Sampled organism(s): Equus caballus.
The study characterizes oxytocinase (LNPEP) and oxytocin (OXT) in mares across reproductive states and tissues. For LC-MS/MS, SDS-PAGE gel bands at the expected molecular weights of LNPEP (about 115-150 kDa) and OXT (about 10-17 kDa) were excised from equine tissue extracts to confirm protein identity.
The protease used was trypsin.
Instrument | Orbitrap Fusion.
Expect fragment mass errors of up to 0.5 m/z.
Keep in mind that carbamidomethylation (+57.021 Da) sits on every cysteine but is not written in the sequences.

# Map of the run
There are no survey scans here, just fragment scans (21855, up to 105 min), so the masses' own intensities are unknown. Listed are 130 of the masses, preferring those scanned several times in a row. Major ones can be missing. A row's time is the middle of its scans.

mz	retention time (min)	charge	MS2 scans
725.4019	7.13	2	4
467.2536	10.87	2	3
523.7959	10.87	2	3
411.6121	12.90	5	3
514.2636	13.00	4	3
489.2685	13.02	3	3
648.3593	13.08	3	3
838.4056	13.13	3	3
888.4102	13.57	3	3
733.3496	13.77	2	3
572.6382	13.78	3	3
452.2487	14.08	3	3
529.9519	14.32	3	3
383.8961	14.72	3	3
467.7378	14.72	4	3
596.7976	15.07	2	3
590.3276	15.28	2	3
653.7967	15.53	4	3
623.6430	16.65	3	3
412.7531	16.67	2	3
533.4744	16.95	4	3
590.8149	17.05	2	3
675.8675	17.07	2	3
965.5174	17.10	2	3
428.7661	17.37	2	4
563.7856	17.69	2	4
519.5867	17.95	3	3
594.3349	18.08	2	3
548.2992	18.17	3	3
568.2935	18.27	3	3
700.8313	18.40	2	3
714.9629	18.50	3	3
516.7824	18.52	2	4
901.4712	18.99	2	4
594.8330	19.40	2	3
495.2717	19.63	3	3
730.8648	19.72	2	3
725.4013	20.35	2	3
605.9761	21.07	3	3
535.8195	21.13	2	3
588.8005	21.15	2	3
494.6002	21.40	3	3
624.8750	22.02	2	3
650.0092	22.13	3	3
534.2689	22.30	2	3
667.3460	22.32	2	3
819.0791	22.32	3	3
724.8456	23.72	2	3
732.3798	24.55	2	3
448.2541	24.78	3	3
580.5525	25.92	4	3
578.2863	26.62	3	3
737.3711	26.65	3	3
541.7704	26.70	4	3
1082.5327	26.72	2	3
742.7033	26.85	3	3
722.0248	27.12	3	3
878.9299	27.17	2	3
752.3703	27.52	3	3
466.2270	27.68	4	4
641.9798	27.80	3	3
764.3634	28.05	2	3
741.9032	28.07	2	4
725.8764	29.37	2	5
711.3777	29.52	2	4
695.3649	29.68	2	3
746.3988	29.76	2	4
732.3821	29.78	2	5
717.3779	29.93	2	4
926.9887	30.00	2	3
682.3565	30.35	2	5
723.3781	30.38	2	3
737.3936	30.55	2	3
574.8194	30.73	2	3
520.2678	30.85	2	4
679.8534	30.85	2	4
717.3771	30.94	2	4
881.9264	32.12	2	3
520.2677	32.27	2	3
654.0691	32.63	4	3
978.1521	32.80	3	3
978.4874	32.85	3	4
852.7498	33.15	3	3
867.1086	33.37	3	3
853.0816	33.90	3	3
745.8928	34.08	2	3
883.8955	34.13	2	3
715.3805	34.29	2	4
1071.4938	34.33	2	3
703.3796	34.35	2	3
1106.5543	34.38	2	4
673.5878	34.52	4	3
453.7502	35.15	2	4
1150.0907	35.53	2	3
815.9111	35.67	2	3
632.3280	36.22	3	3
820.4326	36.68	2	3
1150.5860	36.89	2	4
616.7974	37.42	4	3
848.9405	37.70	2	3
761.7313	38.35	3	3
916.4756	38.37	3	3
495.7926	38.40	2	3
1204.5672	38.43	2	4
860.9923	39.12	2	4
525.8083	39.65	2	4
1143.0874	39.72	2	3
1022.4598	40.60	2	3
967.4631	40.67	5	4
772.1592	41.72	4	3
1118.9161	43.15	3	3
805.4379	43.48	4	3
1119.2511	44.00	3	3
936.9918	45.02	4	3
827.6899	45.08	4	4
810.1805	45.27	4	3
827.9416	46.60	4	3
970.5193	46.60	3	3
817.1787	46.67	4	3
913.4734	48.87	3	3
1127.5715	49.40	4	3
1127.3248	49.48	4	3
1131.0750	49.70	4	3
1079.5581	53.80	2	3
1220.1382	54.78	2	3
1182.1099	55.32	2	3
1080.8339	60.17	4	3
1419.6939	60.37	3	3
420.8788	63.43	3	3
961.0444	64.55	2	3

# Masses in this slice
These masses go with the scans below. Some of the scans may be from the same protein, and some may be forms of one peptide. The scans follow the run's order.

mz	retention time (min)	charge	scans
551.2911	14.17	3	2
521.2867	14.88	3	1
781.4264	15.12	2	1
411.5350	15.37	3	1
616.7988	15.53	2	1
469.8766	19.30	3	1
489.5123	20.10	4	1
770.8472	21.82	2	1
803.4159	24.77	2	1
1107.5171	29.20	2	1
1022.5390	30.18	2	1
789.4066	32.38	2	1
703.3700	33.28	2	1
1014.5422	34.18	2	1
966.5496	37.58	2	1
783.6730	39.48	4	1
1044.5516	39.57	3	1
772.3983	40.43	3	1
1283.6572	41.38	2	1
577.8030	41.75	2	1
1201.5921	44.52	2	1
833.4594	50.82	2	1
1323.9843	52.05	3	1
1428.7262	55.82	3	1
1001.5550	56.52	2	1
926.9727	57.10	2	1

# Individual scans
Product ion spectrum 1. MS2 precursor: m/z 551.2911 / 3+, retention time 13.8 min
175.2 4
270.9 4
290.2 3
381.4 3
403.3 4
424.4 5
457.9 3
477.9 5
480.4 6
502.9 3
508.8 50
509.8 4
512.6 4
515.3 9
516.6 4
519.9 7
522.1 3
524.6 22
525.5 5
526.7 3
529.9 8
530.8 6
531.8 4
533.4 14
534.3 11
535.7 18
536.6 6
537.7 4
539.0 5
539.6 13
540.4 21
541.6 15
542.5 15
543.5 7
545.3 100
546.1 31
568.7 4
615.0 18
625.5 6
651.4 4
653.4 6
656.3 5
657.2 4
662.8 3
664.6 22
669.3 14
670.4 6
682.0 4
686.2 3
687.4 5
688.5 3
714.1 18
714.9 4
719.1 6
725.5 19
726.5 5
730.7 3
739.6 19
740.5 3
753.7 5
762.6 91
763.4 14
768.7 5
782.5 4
Assigned peaks:
545.3	precursor-H2O^3
762.6	y13^2
508.8	y13^3
664.6	y11^2
540.4	y4
739.6	b13^2
615.0	y10^2
714.1	y12^2
669.3	y5
670.4	y5 M+1
424.4	b4
403.3	y3
782.5	y6
175.2	y1
290.2	y2
Proposed peptide: KPVVGQCTIEHLDR (confident, 99%)
Source protein: Myoferlin (MYOF, F7A3J0)

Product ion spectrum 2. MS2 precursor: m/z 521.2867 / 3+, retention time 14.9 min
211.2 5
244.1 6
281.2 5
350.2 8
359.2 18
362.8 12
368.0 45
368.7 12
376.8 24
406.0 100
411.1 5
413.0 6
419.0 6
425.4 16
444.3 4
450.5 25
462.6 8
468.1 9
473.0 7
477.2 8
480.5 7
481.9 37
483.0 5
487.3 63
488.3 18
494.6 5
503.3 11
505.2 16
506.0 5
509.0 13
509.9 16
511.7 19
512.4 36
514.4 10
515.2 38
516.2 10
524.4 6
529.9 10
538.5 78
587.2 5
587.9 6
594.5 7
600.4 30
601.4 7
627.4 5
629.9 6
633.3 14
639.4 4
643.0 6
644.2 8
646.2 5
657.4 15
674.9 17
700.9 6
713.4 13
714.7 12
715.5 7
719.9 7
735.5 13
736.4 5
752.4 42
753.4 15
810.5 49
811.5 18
Assigned peaks:
406.0	y7^2
538.5	b10^2
487.3	y4
810.5	y7
752.4	b7
515.2	precursor-H2O^3
481.9	b9^2
600.4	y5
376.8	b7^2
488.3	y4 M+1
811.5	y7 M+1
425.4	b8^2
753.4	b7 M+1
601.4	y5 M+1
244.1	y4^2
639.4	b6
Proposed peptide: HKDGSNLPILPSQR (confident, 99%)
Source protein: Myoferlin (MYOF, F7A3J0)

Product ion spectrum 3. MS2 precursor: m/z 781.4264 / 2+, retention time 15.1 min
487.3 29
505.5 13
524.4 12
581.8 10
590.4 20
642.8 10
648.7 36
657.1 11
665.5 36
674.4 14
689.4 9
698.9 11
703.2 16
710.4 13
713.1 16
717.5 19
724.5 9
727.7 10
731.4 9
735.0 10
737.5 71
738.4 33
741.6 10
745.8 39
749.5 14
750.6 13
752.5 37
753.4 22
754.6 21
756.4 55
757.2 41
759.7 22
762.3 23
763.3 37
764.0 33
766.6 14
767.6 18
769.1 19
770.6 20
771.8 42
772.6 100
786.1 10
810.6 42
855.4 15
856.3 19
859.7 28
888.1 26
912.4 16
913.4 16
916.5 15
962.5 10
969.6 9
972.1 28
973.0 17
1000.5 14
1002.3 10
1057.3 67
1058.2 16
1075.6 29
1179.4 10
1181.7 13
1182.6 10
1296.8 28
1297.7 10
Same neutral mass as scan 2, in a different charge state and at about the same time. The peaks in common include that scan's b7, y4 and y7.
Assigned peaks:
772.6	precursor-H2O^2
810.6	y7
752.5	b7
1075.6	b10
487.3	y4
1296.8	y12
753.4	b7 M+1
713.1	y13^2
1181.7	y11
1297.7	y12 M+1
1182.6	y11 M+1
962.5	b9
Proposed peptide: HKDGSNLPILPSQR (fairly confident, 90%)
Source protein: Myoferlin (MYOF, F7A3J0)

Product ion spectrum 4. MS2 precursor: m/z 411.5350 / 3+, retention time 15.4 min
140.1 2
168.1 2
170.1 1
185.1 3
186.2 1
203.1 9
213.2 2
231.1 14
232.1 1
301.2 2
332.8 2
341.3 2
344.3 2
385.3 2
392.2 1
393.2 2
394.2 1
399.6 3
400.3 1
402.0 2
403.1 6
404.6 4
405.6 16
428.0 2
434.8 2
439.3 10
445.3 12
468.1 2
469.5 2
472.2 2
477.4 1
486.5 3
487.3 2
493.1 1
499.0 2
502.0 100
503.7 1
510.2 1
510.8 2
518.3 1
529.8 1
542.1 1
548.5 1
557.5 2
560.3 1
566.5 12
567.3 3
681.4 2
Assigned peaks:
502.0	y8^2
405.6	precursor-H2O^3
231.1	b2
445.3	y7^2
566.5	y9^2
203.1	a2
385.3	y3-H2O
472.2	b8^2
681.4	y5
Proposed peptide: TEIAHYDIDR (confident, 99%)
Source protein: Immunoglobulin V-set domain-containing protein (A0A3Q2GWJ3)

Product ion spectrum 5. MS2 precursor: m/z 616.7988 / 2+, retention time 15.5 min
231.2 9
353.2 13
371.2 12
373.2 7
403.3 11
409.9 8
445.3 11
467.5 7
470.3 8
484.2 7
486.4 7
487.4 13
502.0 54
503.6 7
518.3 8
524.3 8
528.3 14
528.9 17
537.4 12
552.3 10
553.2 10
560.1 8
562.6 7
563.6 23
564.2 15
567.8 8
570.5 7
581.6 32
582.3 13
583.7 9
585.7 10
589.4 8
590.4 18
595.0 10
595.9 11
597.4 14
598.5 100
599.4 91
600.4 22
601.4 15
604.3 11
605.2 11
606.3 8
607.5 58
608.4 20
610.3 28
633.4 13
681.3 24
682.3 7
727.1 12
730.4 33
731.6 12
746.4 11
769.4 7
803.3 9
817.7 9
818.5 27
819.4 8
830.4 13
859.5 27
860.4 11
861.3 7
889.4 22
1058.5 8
The same neutral mass as scan 4, in a different charge state and at about the same time. Shared peaks include that scan's b2, y5, y7^2 and y8^2.
Assigned peaks:
607.5	precursor-H2O^2
502.0	y8^2
818.5	y6
681.3	y5
889.4	y7
830.4	b7
445.3	y7^2
403.3	y3
552.3	b5
231.2	b2
1058.5	b9
409.9	y6^2
518.3	y4
819.4	y6 M+1
524.3	a5
682.3	y5 M+1
Proposed peptide: TEIAHYDIDR (confident, 99%)
Source protein: Immunoglobulin V-set domain-containing protein (A0A3Q2GWJ3)

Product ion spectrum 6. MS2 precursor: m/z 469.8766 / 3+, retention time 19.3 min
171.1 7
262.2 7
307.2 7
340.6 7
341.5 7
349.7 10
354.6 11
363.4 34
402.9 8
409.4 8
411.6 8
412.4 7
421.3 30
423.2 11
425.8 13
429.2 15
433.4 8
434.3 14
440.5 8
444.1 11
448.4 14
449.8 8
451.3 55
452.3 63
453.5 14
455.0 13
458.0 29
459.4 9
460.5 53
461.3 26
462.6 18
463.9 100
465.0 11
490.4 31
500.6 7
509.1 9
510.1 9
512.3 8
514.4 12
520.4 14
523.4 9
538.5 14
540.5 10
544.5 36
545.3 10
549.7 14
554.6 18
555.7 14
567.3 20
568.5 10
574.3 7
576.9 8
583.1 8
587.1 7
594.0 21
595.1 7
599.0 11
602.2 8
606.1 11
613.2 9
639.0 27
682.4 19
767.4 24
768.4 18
Assigned peaks:
463.9	precursor-H2O^3
363.4	y3
490.4	y9^2
421.3	b7^2
639.0	y11^2
567.3	y5
682.4	y6
429.2	b3
613.2	b5
523.4	b9^2
449.8	b8^2
307.2	b5^2
262.2	y2
Proposed peptide: MCHPSIDGFTSR (confident, 99%)
Source protein: Carbamoyl-phosphate synthase [ammonia], mitochondrial (CPS1, A0A5F5PLR6)

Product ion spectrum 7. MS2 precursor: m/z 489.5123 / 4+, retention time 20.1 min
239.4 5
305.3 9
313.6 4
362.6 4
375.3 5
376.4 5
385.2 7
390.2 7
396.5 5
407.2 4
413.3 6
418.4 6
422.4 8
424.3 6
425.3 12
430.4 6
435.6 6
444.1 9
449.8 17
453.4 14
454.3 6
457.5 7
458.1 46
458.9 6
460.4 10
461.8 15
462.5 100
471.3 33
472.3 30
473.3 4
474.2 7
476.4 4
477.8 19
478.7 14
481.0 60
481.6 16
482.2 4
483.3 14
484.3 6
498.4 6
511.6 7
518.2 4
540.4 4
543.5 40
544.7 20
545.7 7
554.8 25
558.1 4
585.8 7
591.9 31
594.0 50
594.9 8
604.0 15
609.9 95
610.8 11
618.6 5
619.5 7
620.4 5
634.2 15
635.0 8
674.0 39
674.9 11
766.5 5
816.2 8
Relative to scan 1, the neutral mass is about 303.17 Da heavier. Shared peaks include scan 1's b4. Shifted by that mass, divided by the ion's charge: scan 1's y10^2 to 766.5 (y12^2 here), y11^2 to 816.2 (y13^2 here), y13^3 to 609.9 (y15^3 here).
Assigned peaks:
609.9	y15^3
594.0	y9^2
543.5	y8^2
674.0	y10^2
449.8	y10^3
483.3	b9-H2O^2
305.3	b6^2
816.2	y13^2
424.3	b4
766.5	y12^2
Proposed peptide: KPVVGQCTIEHLDRFR (confident, 99%)
Source protein: Myoferlin (MYOF, F7A3J0)

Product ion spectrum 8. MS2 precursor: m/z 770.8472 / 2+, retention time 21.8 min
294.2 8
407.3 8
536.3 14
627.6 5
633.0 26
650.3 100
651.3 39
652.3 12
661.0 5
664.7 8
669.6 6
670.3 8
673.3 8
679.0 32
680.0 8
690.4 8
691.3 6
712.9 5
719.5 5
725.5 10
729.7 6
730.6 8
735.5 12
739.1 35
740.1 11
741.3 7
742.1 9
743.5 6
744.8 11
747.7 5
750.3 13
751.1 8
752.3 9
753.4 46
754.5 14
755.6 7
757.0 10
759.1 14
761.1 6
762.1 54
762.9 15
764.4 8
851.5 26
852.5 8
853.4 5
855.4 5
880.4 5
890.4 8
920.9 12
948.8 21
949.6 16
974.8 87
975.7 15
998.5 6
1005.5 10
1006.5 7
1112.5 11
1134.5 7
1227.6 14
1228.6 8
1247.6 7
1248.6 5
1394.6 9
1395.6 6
Assigned peaks:
762.1	precursor-H2O^2
679.0	y11^2
851.5	y7
536.3	y4
1227.6	y10
735.5	y12^2
1112.5	y9
1005.5	b9
1394.6	b12
1228.6	y10 M+1
294.2	y2
764.4	y6
690.4	b6
852.5	y7 M+1
673.3	b6-NH3
407.3	y3
890.4	b8
1006.5	b9 M+1
1247.6	b11
1134.5	b10
998.5	y8
1395.6	b12 M+1
1248.6	b11 M+1
Proposed peptide: ALEDNM[+15.9949]SLDEIM[+15.9949]K (confident, 99%)
Source protein: Carbamoyl-phosphate synthase [ammonia], mitochondrial (CPS1, A0A5F5PLR6)

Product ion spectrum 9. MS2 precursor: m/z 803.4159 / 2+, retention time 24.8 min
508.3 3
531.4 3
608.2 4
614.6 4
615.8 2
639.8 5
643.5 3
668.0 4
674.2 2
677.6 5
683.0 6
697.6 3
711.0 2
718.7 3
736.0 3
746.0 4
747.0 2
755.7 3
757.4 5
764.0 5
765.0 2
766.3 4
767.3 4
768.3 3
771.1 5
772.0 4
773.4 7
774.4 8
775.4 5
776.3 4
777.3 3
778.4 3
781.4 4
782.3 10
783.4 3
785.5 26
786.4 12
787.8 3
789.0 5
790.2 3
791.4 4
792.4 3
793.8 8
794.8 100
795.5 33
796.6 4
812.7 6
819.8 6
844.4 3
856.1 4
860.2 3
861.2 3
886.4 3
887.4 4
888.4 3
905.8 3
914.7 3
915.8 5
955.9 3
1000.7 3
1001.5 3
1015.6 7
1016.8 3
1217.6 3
Assigned peaks:
794.8	precursor-H2O^2
774.4	y6
1015.6	y8
775.4	y6 M+1
887.4	y7
1217.6	y10
531.4	y4
888.4	y7 M+1
1016.8	y8 M+1
Proposed peptide: QLFSDKLNEINER (confident, 99%)
Source protein: Carbamoyl-phosphate synthase [ammonia], mitochondrial (CPS1, A0A5F5PLR6)

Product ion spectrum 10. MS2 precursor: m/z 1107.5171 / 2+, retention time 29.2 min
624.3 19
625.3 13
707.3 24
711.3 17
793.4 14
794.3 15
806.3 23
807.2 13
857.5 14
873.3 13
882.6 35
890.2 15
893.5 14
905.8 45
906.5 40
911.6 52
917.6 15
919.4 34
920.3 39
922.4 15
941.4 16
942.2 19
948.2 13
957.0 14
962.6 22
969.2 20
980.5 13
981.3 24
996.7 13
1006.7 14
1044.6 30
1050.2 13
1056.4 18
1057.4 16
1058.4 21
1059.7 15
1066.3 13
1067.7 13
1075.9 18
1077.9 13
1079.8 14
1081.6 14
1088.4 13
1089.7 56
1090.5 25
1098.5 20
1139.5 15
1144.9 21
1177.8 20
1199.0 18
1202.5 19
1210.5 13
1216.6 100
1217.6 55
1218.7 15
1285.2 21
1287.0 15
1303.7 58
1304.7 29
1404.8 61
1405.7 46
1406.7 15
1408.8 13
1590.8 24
Assigned peaks:
1216.6	y11
1404.8	y13
1303.7	y12
1217.6	y11 M+1
911.6	b8
1405.7	y13 M+1
919.4	y8
1304.7	y12 M+1
707.3	y6
1590.8	y15
981.3	b9-NH3
806.3	y7
1098.5	precursor-H2O^2
969.2	y18^2
624.3	b5
711.3	b6
893.5	b8-H2O
793.4	b7-NH3
980.5	b9-H2O
807.2	y7 M+1
1408.8	b13
Proposed peptide: NYQM[+15.9949]ASVTSPSLIVECGGER (leaning, 80%)
Source protein: Myoferlin (MYOF, F7A3J0), if the peptide is right

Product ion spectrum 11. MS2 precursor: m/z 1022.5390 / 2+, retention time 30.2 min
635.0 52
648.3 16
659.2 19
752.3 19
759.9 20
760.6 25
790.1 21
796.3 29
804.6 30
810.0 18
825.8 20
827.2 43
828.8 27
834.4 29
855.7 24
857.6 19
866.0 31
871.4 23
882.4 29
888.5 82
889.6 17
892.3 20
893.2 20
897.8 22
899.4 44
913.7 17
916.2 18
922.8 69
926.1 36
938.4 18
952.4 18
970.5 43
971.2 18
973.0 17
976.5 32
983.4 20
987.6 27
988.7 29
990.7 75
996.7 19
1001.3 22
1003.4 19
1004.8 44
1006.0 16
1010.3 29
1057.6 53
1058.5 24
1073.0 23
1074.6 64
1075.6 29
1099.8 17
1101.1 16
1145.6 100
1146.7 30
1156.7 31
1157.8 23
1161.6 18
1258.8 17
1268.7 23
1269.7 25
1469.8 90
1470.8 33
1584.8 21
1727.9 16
Assigned peaks:
1145.6	y11
1469.8	y14
888.5	y8
922.8	y17^2
1074.6	y10
1057.6	b10
899.4	b8
970.5	b9
1470.8	y14 M+1
866.0	y16^2
1156.7	b11
1146.7	y11 M+1
882.4	b8-NH3
1075.6	y10 M+1
987.6	y9
1058.5	b10 M+1
1157.8	b11 M+1
871.4	y8-NH3 or a8
952.4	b9-H2O
1258.8	y12
889.6	y8 M+1
1727.9	b16
Proposed peptide: TVLM[+15.9949]NPNIASVQTNEVGIK (confident, 99%)
Source protein: Carbamoyl-phosphate synthase [ammonia], mitochondrial (CPS1, A0A5F5PLR6)

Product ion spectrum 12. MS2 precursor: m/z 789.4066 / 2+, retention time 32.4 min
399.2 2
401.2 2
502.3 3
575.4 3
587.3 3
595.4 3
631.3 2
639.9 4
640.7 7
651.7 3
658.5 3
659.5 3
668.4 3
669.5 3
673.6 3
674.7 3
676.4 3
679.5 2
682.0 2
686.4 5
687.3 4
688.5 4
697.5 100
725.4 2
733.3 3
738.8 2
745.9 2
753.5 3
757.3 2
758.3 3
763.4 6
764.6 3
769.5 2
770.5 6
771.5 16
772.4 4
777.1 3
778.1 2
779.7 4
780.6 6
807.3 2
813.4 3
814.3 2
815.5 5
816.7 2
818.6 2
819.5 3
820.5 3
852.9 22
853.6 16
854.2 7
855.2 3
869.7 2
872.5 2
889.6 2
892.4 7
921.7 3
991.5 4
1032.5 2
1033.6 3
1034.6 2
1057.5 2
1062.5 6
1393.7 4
Assigned peaks:
697.5	y13^2
892.4	y8
1062.5	y10
763.4	y7
686.4	b7
815.5	b8
991.5	y9
1393.7	y13
764.6	y7 M+1
668.4	b7-H2O
575.4	y5
676.4	y6
587.3	b6
816.7	b8 M+1
Proposed peptide: IAPSFAVESTEDALK (confident, 99%)
Source protein: Carbamoyl-phosphate synthase [ammonia], mitochondrial (CPS1, A0A5F5PLR6)

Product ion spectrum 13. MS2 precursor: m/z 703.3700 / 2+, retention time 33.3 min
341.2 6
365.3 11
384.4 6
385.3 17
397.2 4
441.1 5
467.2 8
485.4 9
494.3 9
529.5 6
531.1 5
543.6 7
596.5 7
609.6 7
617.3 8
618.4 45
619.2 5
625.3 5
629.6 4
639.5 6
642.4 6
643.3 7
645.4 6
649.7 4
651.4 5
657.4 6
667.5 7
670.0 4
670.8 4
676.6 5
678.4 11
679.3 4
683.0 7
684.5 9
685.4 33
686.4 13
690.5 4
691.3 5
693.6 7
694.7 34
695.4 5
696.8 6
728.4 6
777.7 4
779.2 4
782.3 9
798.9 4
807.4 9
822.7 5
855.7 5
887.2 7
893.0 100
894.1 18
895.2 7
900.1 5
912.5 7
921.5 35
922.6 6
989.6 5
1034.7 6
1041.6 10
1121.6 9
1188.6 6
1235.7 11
Assigned peaks:
618.4	y11^2
921.5	y8
694.7	precursor-H2O^2
1235.7	y11
365.3	y3
678.4	y6
1041.6	b10
494.3	y4
807.4	y7
485.4	b5
1121.6	y10
467.2	b5-H2O
912.5	b9
922.6	y8 M+1
1034.7	y9
728.4	b7
1188.6	b11
679.3	y6 M+1
Proposed peptide: AVNSLNEALEFAK (confident, 99%)
Source protein: Carbamoyl-phosphate synthase [ammonia], mitochondrial (CPS1, A0A5F5PLR6)

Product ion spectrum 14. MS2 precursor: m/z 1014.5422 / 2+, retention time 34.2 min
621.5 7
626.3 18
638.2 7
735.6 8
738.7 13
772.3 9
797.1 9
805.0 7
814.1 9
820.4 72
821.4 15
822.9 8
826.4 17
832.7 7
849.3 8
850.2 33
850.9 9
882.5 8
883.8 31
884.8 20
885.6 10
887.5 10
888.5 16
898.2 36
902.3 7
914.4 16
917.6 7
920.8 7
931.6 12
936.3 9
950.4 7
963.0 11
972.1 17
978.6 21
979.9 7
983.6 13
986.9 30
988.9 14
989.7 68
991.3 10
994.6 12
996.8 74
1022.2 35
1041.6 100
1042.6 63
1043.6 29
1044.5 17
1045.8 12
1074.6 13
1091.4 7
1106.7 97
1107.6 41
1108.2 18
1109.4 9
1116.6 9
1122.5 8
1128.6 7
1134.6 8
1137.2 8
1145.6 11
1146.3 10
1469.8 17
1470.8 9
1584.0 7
Compared with scan 11, this peptide measures about 15.99 Da lighter. Shared peaks include that scan's y8, y10, y11 and y14. Shifted by that mass: that scan's b10 to 1041.6.
Assigned peaks:
1041.6	b10
1042.6	b10 M+1
1469.8	y14
888.5	y8
1074.6	y10
1145.6	y11
1470.8	y14 M+1
1122.5	b11-H2O
735.6	y14^2
1128.6	y11-NH3
638.2	b6-H2O
1584.0	y15
Proposed peptide: TVLMNPNIASVQTNEVGIK (fairly confident, 90%)
Source protein: Carbamoyl-phosphate synthase [ammonia], mitochondrial (CPS1, A0A5F5PLR6)

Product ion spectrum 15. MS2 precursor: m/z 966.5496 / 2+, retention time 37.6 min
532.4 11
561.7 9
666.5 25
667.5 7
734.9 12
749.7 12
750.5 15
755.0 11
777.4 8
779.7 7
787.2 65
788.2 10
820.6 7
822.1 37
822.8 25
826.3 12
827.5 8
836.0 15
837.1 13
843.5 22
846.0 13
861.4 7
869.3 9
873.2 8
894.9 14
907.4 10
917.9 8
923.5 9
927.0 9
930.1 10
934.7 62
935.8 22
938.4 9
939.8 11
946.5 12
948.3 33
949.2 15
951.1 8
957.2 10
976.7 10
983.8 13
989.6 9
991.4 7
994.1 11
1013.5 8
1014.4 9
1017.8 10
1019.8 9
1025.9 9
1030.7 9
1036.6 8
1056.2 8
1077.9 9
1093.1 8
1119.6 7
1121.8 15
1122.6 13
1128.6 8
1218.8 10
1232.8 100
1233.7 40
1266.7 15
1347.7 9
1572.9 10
Assigned peaks:
787.2	y13^2
666.5	y6
843.5	b7
1266.7	b10
826.3	b7-NH3
1572.9	y13
976.7	y8
1218.8	y10
1347.7	y11
938.4	b8-H2O
827.5	b7-NH3 M+1
667.5	y6 M+1
1119.6	b9
Proposed peptide: VFLPKEELYM[+15.9949]PPLVIK (confident, 99%)
Source protein: Myoferlin (MYOF, F7A3J0)

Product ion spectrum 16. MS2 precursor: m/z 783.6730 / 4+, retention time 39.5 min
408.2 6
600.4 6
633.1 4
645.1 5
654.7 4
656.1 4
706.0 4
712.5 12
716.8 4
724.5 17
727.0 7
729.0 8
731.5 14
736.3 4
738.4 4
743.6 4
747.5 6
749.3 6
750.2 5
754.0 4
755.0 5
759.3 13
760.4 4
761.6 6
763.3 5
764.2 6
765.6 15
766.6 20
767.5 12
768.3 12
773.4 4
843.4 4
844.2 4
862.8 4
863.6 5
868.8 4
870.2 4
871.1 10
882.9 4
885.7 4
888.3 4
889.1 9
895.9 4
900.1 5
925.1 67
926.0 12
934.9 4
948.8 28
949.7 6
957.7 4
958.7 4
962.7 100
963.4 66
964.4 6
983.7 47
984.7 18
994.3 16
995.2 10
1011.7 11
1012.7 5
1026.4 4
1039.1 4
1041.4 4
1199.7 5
Assigned peaks:
962.7	y26^3
925.1	y25^3
994.3	y18^2
768.3	b14-H2O^2
1011.7	y27^3
889.1	y16^2
1199.7	y11
773.4	b7
Proposed peptide: VM[+15.9949]IGENIDEKPLPTLEHPIIPADYVAIK (fairly confident, 90%)
Source protein: Carbamoyl-phosphate synthase [ammonia], mitochondrial (CPS1, A0A5F5PLR6)

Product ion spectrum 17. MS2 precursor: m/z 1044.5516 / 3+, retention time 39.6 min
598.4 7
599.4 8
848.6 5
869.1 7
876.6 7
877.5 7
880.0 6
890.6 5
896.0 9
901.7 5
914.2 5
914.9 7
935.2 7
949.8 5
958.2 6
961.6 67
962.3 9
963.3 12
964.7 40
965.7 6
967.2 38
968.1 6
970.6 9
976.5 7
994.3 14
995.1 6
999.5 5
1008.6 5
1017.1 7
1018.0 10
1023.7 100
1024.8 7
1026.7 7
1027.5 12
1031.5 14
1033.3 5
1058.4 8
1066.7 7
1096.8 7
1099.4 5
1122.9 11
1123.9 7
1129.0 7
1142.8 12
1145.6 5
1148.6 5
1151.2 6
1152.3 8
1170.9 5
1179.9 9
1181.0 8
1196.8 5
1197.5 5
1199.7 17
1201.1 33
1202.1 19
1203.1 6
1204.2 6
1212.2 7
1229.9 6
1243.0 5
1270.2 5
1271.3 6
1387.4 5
Assigned peaks:
967.2	b17^2
1199.7	y11
994.3	y18^2
1122.9	y20^2
1179.9	y21^2
876.6	y8
1270.2	b23^2
999.5	b9-H2O
1145.6	b10
Proposed peptide: VM[+15.9949]IGENIDEKPLPTLEHPIIPADYVAIK (tentative, 40%)
Source protein: Carbamoyl-phosphate synthase [ammonia], mitochondrial (CPS1, A0A5F5PLR6), if the peptide is right

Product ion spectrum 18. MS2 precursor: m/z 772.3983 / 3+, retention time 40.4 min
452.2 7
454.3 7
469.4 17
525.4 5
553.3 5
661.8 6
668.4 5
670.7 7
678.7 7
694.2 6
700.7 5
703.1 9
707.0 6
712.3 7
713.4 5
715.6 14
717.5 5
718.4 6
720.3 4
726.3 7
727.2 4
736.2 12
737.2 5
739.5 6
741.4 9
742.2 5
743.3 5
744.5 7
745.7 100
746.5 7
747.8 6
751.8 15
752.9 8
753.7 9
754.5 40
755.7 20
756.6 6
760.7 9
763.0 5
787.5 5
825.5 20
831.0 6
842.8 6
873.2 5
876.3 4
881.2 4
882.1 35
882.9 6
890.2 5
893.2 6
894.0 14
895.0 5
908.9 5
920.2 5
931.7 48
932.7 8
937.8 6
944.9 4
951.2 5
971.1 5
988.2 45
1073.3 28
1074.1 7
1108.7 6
Assigned peaks:
931.7	y15^2
988.2	y16^2
882.1	y14^2
1073.3	y18^2
825.5	y13^2
454.3	b5
1108.7	y19^2
553.3	b6
Proposed peptide: VAGLLVLNYSDDYHHWLATK (fairly confident, 90%)
Source protein: Carbamoyl-phosphate synthase [ammonia], mitochondrial (CPS1, A0A5F5PLR6)

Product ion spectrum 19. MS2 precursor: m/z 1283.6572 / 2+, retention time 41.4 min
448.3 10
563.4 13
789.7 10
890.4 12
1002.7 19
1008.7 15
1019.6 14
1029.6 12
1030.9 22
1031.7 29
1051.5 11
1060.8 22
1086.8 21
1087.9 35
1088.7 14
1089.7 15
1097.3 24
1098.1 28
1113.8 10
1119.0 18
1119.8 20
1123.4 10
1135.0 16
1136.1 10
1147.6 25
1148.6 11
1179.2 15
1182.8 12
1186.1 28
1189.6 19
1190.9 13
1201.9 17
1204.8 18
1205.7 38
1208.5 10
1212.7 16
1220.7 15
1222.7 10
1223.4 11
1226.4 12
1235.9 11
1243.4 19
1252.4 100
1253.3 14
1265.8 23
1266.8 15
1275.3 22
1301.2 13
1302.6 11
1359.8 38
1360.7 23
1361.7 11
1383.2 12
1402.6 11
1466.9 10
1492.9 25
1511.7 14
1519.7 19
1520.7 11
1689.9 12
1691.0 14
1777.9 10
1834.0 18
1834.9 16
Assigned peaks:
1359.8	y12
1087.9	y21^2
1147.6	y10
1360.7	y12 M+1
1189.6	b13-H2O
1519.7	y13
1834.0	y17
1204.8	y23^2
1834.9	y17 M+1
1019.6	y9
1691.0	y15 M+1
563.4	y5 or b6
1689.9	y15
890.4	y8
1029.6	b12-H2O
1148.6	y10 M+1
1520.7	y13 M+1
448.3	y4
789.7	y7
1123.4	y22^2
1777.9	b18
Proposed peptide: SAYALGGLGSGLCPDKETLLDLSTK (confident, 99%)
Source protein: Carbamoyl-phosphate synthase [ammonia], mitochondrial (CPS1, A0A5F5PLR6)

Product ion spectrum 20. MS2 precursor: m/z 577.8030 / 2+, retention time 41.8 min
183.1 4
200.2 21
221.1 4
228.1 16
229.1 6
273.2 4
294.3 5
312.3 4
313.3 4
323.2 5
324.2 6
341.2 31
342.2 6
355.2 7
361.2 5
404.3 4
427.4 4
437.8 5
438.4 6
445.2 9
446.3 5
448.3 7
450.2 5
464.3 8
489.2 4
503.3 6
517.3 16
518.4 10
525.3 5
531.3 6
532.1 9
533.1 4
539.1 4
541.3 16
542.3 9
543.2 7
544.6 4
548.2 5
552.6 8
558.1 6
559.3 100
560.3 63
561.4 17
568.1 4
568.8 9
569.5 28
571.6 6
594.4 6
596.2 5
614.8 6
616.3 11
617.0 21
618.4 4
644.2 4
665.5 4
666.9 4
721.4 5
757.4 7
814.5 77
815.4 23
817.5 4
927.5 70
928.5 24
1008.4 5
Assigned peaks:
814.5	y6
927.5	y7
341.2	b3
928.5	y7 M+1
815.4	y6 M+1
200.2	a2
228.1	b2
568.8	precursor-H2O^2
464.3	y7^2
757.4	y5
324.2	b3-NH3
594.4	y4
294.3	y2
323.2	b3-H2O
1008.4	b8
313.3	a3
Proposed peptide: NLLGYNWFK (confident, 99%)
Source protein: Immunoglobulin V-set domain-containing protein (A0A3Q2GWJ3)

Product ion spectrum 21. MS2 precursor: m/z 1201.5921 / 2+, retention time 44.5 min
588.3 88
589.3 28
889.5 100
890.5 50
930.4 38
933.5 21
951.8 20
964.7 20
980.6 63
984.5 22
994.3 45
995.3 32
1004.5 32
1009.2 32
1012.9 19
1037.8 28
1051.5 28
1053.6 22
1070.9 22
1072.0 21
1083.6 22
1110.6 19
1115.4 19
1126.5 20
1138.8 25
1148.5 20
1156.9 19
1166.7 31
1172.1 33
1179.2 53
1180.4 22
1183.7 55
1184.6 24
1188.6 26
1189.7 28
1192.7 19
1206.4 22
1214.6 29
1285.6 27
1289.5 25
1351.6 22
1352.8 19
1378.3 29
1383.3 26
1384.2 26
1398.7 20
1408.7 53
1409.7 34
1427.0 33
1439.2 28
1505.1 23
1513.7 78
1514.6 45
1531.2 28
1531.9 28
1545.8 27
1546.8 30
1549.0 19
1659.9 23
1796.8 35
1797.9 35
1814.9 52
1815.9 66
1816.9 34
Assigned peaks:
889.5	y8
588.3	y5
1513.7	b14
1815.9	b17 M+1
980.6	y18^2
1408.7	y13
1814.9	b17
890.5	y8 M+1
994.3	b9
1514.6	b14 M+1
930.4	y17^2
1796.8	b17-H2O
1797.9	b17-H2O M+1
1409.7	y13 M+1
995.3	b9 M+1
1004.5	y9
1546.8	y14 M+1
1214.6	b11
1051.5	b10
589.3	y5 M+1
1285.6	b12
1545.8	y14
1188.6	y11
1659.9	y15
1351.6	y12
1398.7	b13
1110.6	y20^2
1192.7	precursor-H2O^2
Proposed peptide: [-17.0265]-QAFITAQNHGYALDSTLPTGWK (confident, 99%)
Source protein: Carbamoyl-phosphate synthase [ammonia], mitochondrial (CPS1, A0A5F5PLR6)

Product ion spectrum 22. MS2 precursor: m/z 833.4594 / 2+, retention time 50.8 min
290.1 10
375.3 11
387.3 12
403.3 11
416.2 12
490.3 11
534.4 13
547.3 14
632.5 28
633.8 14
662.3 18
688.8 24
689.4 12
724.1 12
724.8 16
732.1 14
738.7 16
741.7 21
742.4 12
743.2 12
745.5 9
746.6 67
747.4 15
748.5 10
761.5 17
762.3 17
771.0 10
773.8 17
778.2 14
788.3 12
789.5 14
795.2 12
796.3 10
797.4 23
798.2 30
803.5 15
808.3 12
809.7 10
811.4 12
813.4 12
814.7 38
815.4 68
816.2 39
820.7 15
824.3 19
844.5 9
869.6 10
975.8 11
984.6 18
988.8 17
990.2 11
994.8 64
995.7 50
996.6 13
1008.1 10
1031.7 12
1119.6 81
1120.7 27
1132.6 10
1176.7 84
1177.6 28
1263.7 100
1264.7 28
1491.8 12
Assigned peaks:
1263.7	y11
1176.7	y10
1119.6	y9
798.2	y14^2
1264.7	y11 M+1
632.5	y11^2
1177.6	y10 M+1
1120.7	y9 M+1
824.3	precursor-H2O^2
662.3	y5
761.5	y6
547.3	b6
534.4	y4
1491.8	b14
387.3	y3
375.3	a4
490.3	b5
403.3	b4
1132.6	b11
290.1	b3
Proposed peptide: AFAISGPFNVQFLVR (confident, 99%)
Source protein: Carbamoyl-phosphate synthase [ammonia], mitochondrial (CPS1, A0A5F5PLR6)

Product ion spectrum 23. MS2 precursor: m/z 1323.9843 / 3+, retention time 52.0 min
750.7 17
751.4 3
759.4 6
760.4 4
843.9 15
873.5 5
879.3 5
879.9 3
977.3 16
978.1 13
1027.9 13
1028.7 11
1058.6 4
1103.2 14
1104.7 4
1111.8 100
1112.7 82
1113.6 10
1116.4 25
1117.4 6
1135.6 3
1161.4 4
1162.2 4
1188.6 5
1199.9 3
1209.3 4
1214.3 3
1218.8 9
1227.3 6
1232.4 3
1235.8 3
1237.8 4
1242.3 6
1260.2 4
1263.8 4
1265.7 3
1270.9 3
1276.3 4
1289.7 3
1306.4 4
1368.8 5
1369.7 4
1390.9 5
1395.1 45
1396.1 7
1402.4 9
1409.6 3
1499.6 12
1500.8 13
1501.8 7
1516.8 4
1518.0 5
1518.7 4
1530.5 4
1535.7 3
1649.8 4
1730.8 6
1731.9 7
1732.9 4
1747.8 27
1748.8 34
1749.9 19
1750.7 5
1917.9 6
Assigned peaks:
1111.8	y21^2
1748.8	b16
1749.9	b16 M+1
750.7	y14^2
977.3	y18^2
843.9	y15^2
1027.9	y19^2
1499.6	y14
1402.4	y13
759.4	y7
873.5	y8
1058.6	y10
1518.7	b14-NH3
1649.8	b15
760.4	y7 M+1
1535.7	b14
Proposed peptide: LFATEATSDWLN[+0.9840]ANNVPATPVAWPSQEGQNPSLSSIR (doubtful, 25%); else LFATEATSDWLNAN[+0.9840]NVPATPVAWPSQEGQNPSLSSIR (doubtful, 20%); else LFATEATSDWLNANN[+0.9840]VPATPVAWPSQEGQNPSLSSIR (doubtful, 10%); else LFATEATSDWLNANNVPATPVAWPSQ[+0.9840]EGQNPSLSSIR (doubtful, 10%)
Source protein: Carbamoyl-phosphate synthase [ammonia], mitochondrial (CPS1, A0A5F5PLR6), if the peptide is right

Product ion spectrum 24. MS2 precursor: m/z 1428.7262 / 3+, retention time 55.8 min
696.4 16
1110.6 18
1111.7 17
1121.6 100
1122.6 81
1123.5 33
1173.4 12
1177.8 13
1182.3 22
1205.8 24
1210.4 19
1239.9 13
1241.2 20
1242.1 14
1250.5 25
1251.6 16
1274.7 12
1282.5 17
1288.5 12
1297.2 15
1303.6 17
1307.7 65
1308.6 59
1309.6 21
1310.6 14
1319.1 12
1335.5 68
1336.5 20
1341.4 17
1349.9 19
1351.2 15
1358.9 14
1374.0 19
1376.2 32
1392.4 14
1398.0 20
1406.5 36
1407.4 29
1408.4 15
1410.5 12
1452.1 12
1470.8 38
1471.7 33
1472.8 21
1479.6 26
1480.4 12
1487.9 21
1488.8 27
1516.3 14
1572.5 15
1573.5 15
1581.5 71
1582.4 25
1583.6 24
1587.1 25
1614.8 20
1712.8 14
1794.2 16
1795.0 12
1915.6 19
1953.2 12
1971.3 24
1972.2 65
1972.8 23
Assigned peaks:
1121.6	y10
1122.6	y10 M+1
1307.7	y12
1470.8	y13
1406.5	b24^2
1471.7	y13 M+1
1250.5	y11
1971.3	b34^2
1487.9	b25^2
1349.9	b23^2
1110.6	b10
696.4	y6
1794.2	y31^2
1251.6	y11 M+1
1516.3	b26^2
1712.8	y15
Proposed peptide: TTEIIHSTLNPTWDQTIIFDEIEIYGEPQTVLQNPPK isolated at M+3 (leaning, 75%); else TTEIIHSTLN[+0.9840]PTWDQTIIFDEIEIYGEPQTVLQNPPK isolated at M+2 (doubtful, 10%)
Source protein: Myoferlin (MYOF, F7A3J0)

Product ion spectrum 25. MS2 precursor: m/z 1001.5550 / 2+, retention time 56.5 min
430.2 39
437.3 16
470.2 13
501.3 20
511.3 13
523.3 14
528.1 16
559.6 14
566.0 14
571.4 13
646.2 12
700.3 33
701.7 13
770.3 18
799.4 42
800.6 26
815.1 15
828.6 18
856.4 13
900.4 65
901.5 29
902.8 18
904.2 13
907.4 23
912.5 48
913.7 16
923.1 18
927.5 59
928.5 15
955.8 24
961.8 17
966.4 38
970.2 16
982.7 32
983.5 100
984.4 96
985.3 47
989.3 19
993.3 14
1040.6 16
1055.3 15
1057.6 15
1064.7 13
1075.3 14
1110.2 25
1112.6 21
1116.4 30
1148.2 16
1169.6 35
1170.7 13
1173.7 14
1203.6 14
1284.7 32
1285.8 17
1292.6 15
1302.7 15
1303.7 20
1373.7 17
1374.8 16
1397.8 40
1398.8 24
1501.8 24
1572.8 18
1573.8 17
Assigned peaks:
927.5	y8
799.4	y7
1397.8	y12
430.2	y3
1169.6	y10
700.3	y6
1284.7	y11
800.6	y7 M+1
1501.8	b14
1398.8	y12 M+1
501.3	y4
1572.8	b15
1285.8	y11 M+1
1373.7	b13
1573.8	b15 M+1
1040.6	y9
1374.8	b13 M+1
1302.7	b12
1057.6	b10-H2O
928.5	y8 M+1
1203.6	b11
1170.7	y10 M+1
Proposed peptide: SIFSAVLDELKVAQAPWK (confident, 99%)
Source protein: Carbamoyl-phosphate synthase [ammonia], mitochondrial (CPS1, A0A5F5PLR6)

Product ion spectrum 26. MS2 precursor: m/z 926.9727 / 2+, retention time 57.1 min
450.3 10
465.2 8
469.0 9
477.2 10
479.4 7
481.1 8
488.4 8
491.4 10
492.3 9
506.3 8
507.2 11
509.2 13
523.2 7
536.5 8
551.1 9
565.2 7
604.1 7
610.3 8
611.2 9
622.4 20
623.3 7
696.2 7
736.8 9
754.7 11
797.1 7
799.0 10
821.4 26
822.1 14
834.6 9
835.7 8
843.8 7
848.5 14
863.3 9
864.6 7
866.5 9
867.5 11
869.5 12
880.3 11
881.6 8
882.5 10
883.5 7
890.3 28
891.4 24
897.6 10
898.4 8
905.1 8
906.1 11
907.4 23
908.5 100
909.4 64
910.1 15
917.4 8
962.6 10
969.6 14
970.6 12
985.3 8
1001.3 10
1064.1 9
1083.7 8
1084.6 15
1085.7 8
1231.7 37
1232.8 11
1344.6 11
Assigned peaks:
1231.7	y10
622.4	b5
1084.6	y9
969.6	y8
509.2	b4
869.5	y14^2
1232.8	y10 M+1
1344.6	y11
754.7	y12^2
882.5	y7
1085.7	y9 M+1
481.1	a4
604.1	b5-H2O
864.6	y7-H2O
623.3	b5 M+1
Proposed peptide: DTEYLFDSFFSLIKK (confident, 99%)
Source protein: Carbamoyl-phosphate synthase [ammonia], mitochondrial (CPS1, A0A5F5PLR6)

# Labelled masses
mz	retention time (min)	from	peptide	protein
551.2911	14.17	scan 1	KPVVGQCTIEHLDR	MYOF
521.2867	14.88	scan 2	HKDGSNLPILPSQR	MYOF
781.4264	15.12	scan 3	HKDGSNLPILPSQR	MYOF
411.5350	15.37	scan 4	TEIAHYDIDR	Immunoglobulin V-set domain-containing protein (A0A3Q2GWJ3)
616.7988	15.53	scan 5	TEIAHYDIDR	Immunoglobulin V-set domain-containing protein (A0A3Q2GWJ3)
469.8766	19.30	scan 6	MCHPSIDGFTSR	CPS1
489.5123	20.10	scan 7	KPVVGQCTIEHLDRFR	MYOF
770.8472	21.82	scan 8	ALEDNM[+15.9949]SLDEIM[+15.9949]K	CPS1
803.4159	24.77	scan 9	QLFSDKLNEINER	CPS1
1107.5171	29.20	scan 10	NYQM[+15.9949]ASVTSPSLIVECGGER (uncertain)	MYOF, if the peptide is right
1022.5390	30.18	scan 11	TVLM[+15.9949]NPNIASVQTNEVGIK	CPS1
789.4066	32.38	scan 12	IAPSFAVESTEDALK	CPS1
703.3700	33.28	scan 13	AVNSLNEALEFAK	CPS1
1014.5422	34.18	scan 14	TVLMNPNIASVQTNEVGIK	CPS1
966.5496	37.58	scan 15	VFLPKEELYM[+15.9949]PPLVIK	MYOF
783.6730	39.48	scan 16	VM[+15.9949]IGENIDEKPLPTLEHPIIPADYVAIK	CPS1
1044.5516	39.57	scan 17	VM[+15.9949]IGENIDEKPLPTLEHPIIPADYVAIK (only a guess)	CPS1, if the peptide is right
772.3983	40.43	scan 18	VAGLLVLNYSDDYHHWLATK	CPS1
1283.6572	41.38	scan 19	SAYALGGLGSGLCPDKETLLDLSTK	CPS1
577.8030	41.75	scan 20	NLLGYNWFK	Immunoglobulin V-set domain-containing protein (A0A3Q2GWJ3)
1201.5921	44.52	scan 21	[-17.0265]-QAFITAQNHGYALDSTLPTGWK	CPS1
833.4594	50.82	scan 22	AFAISGPFNVQFLVR	CPS1
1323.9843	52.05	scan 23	LFATEATSDWLN[+0.9840]ANNVPATPVAWPSQEGQNPSLSSIR (only a guess)	CPS1, if the peptide is right
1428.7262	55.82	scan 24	TTEIIHSTLNPTWDQTIIFDEIEIYGEPQTVLQNPPK isolated at M+3 (uncertain)	MYOF
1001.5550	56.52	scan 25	SIFSAVLDELKVAQAPWK	CPS1
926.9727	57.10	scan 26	DTEYLFDSFFSLIKK	CPS1

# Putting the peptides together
- Scans 1, 2, 3, 7, 15 and 24: 5 peptides of Myoferlin (MYOF, F7A3J0). These scans cover residues 1173-1209, 1272-1285, 1360-1375 and 1385-1400 of its 2080 residues. Scan 10 may belong here too.
- Scans 4, 5 and 20: 2 peptides of Immunoglobulin V-set domain-containing protein (A0A3Q2GWJ3). These scans cover residues 129-137 and 145-154 of its 230 residues.
- Scans 6, 8, 9, 11, 12, 13, 14, 16, 18, 19, 21, 22, 25 and 26: 13 peptides of Carbamoyl-phosphate synthase [ammonia], mitochondrial (CPS1, A0A5F5PLR6). These scans cover residues 144-163, 345-366, 402-416, 475-493, 564-591, 604-628, 831-842, 873-885, 1106-1136, 1249-1263 and 1298-1325 of its 1516 residues. Scans 17 and 23 may belong here too.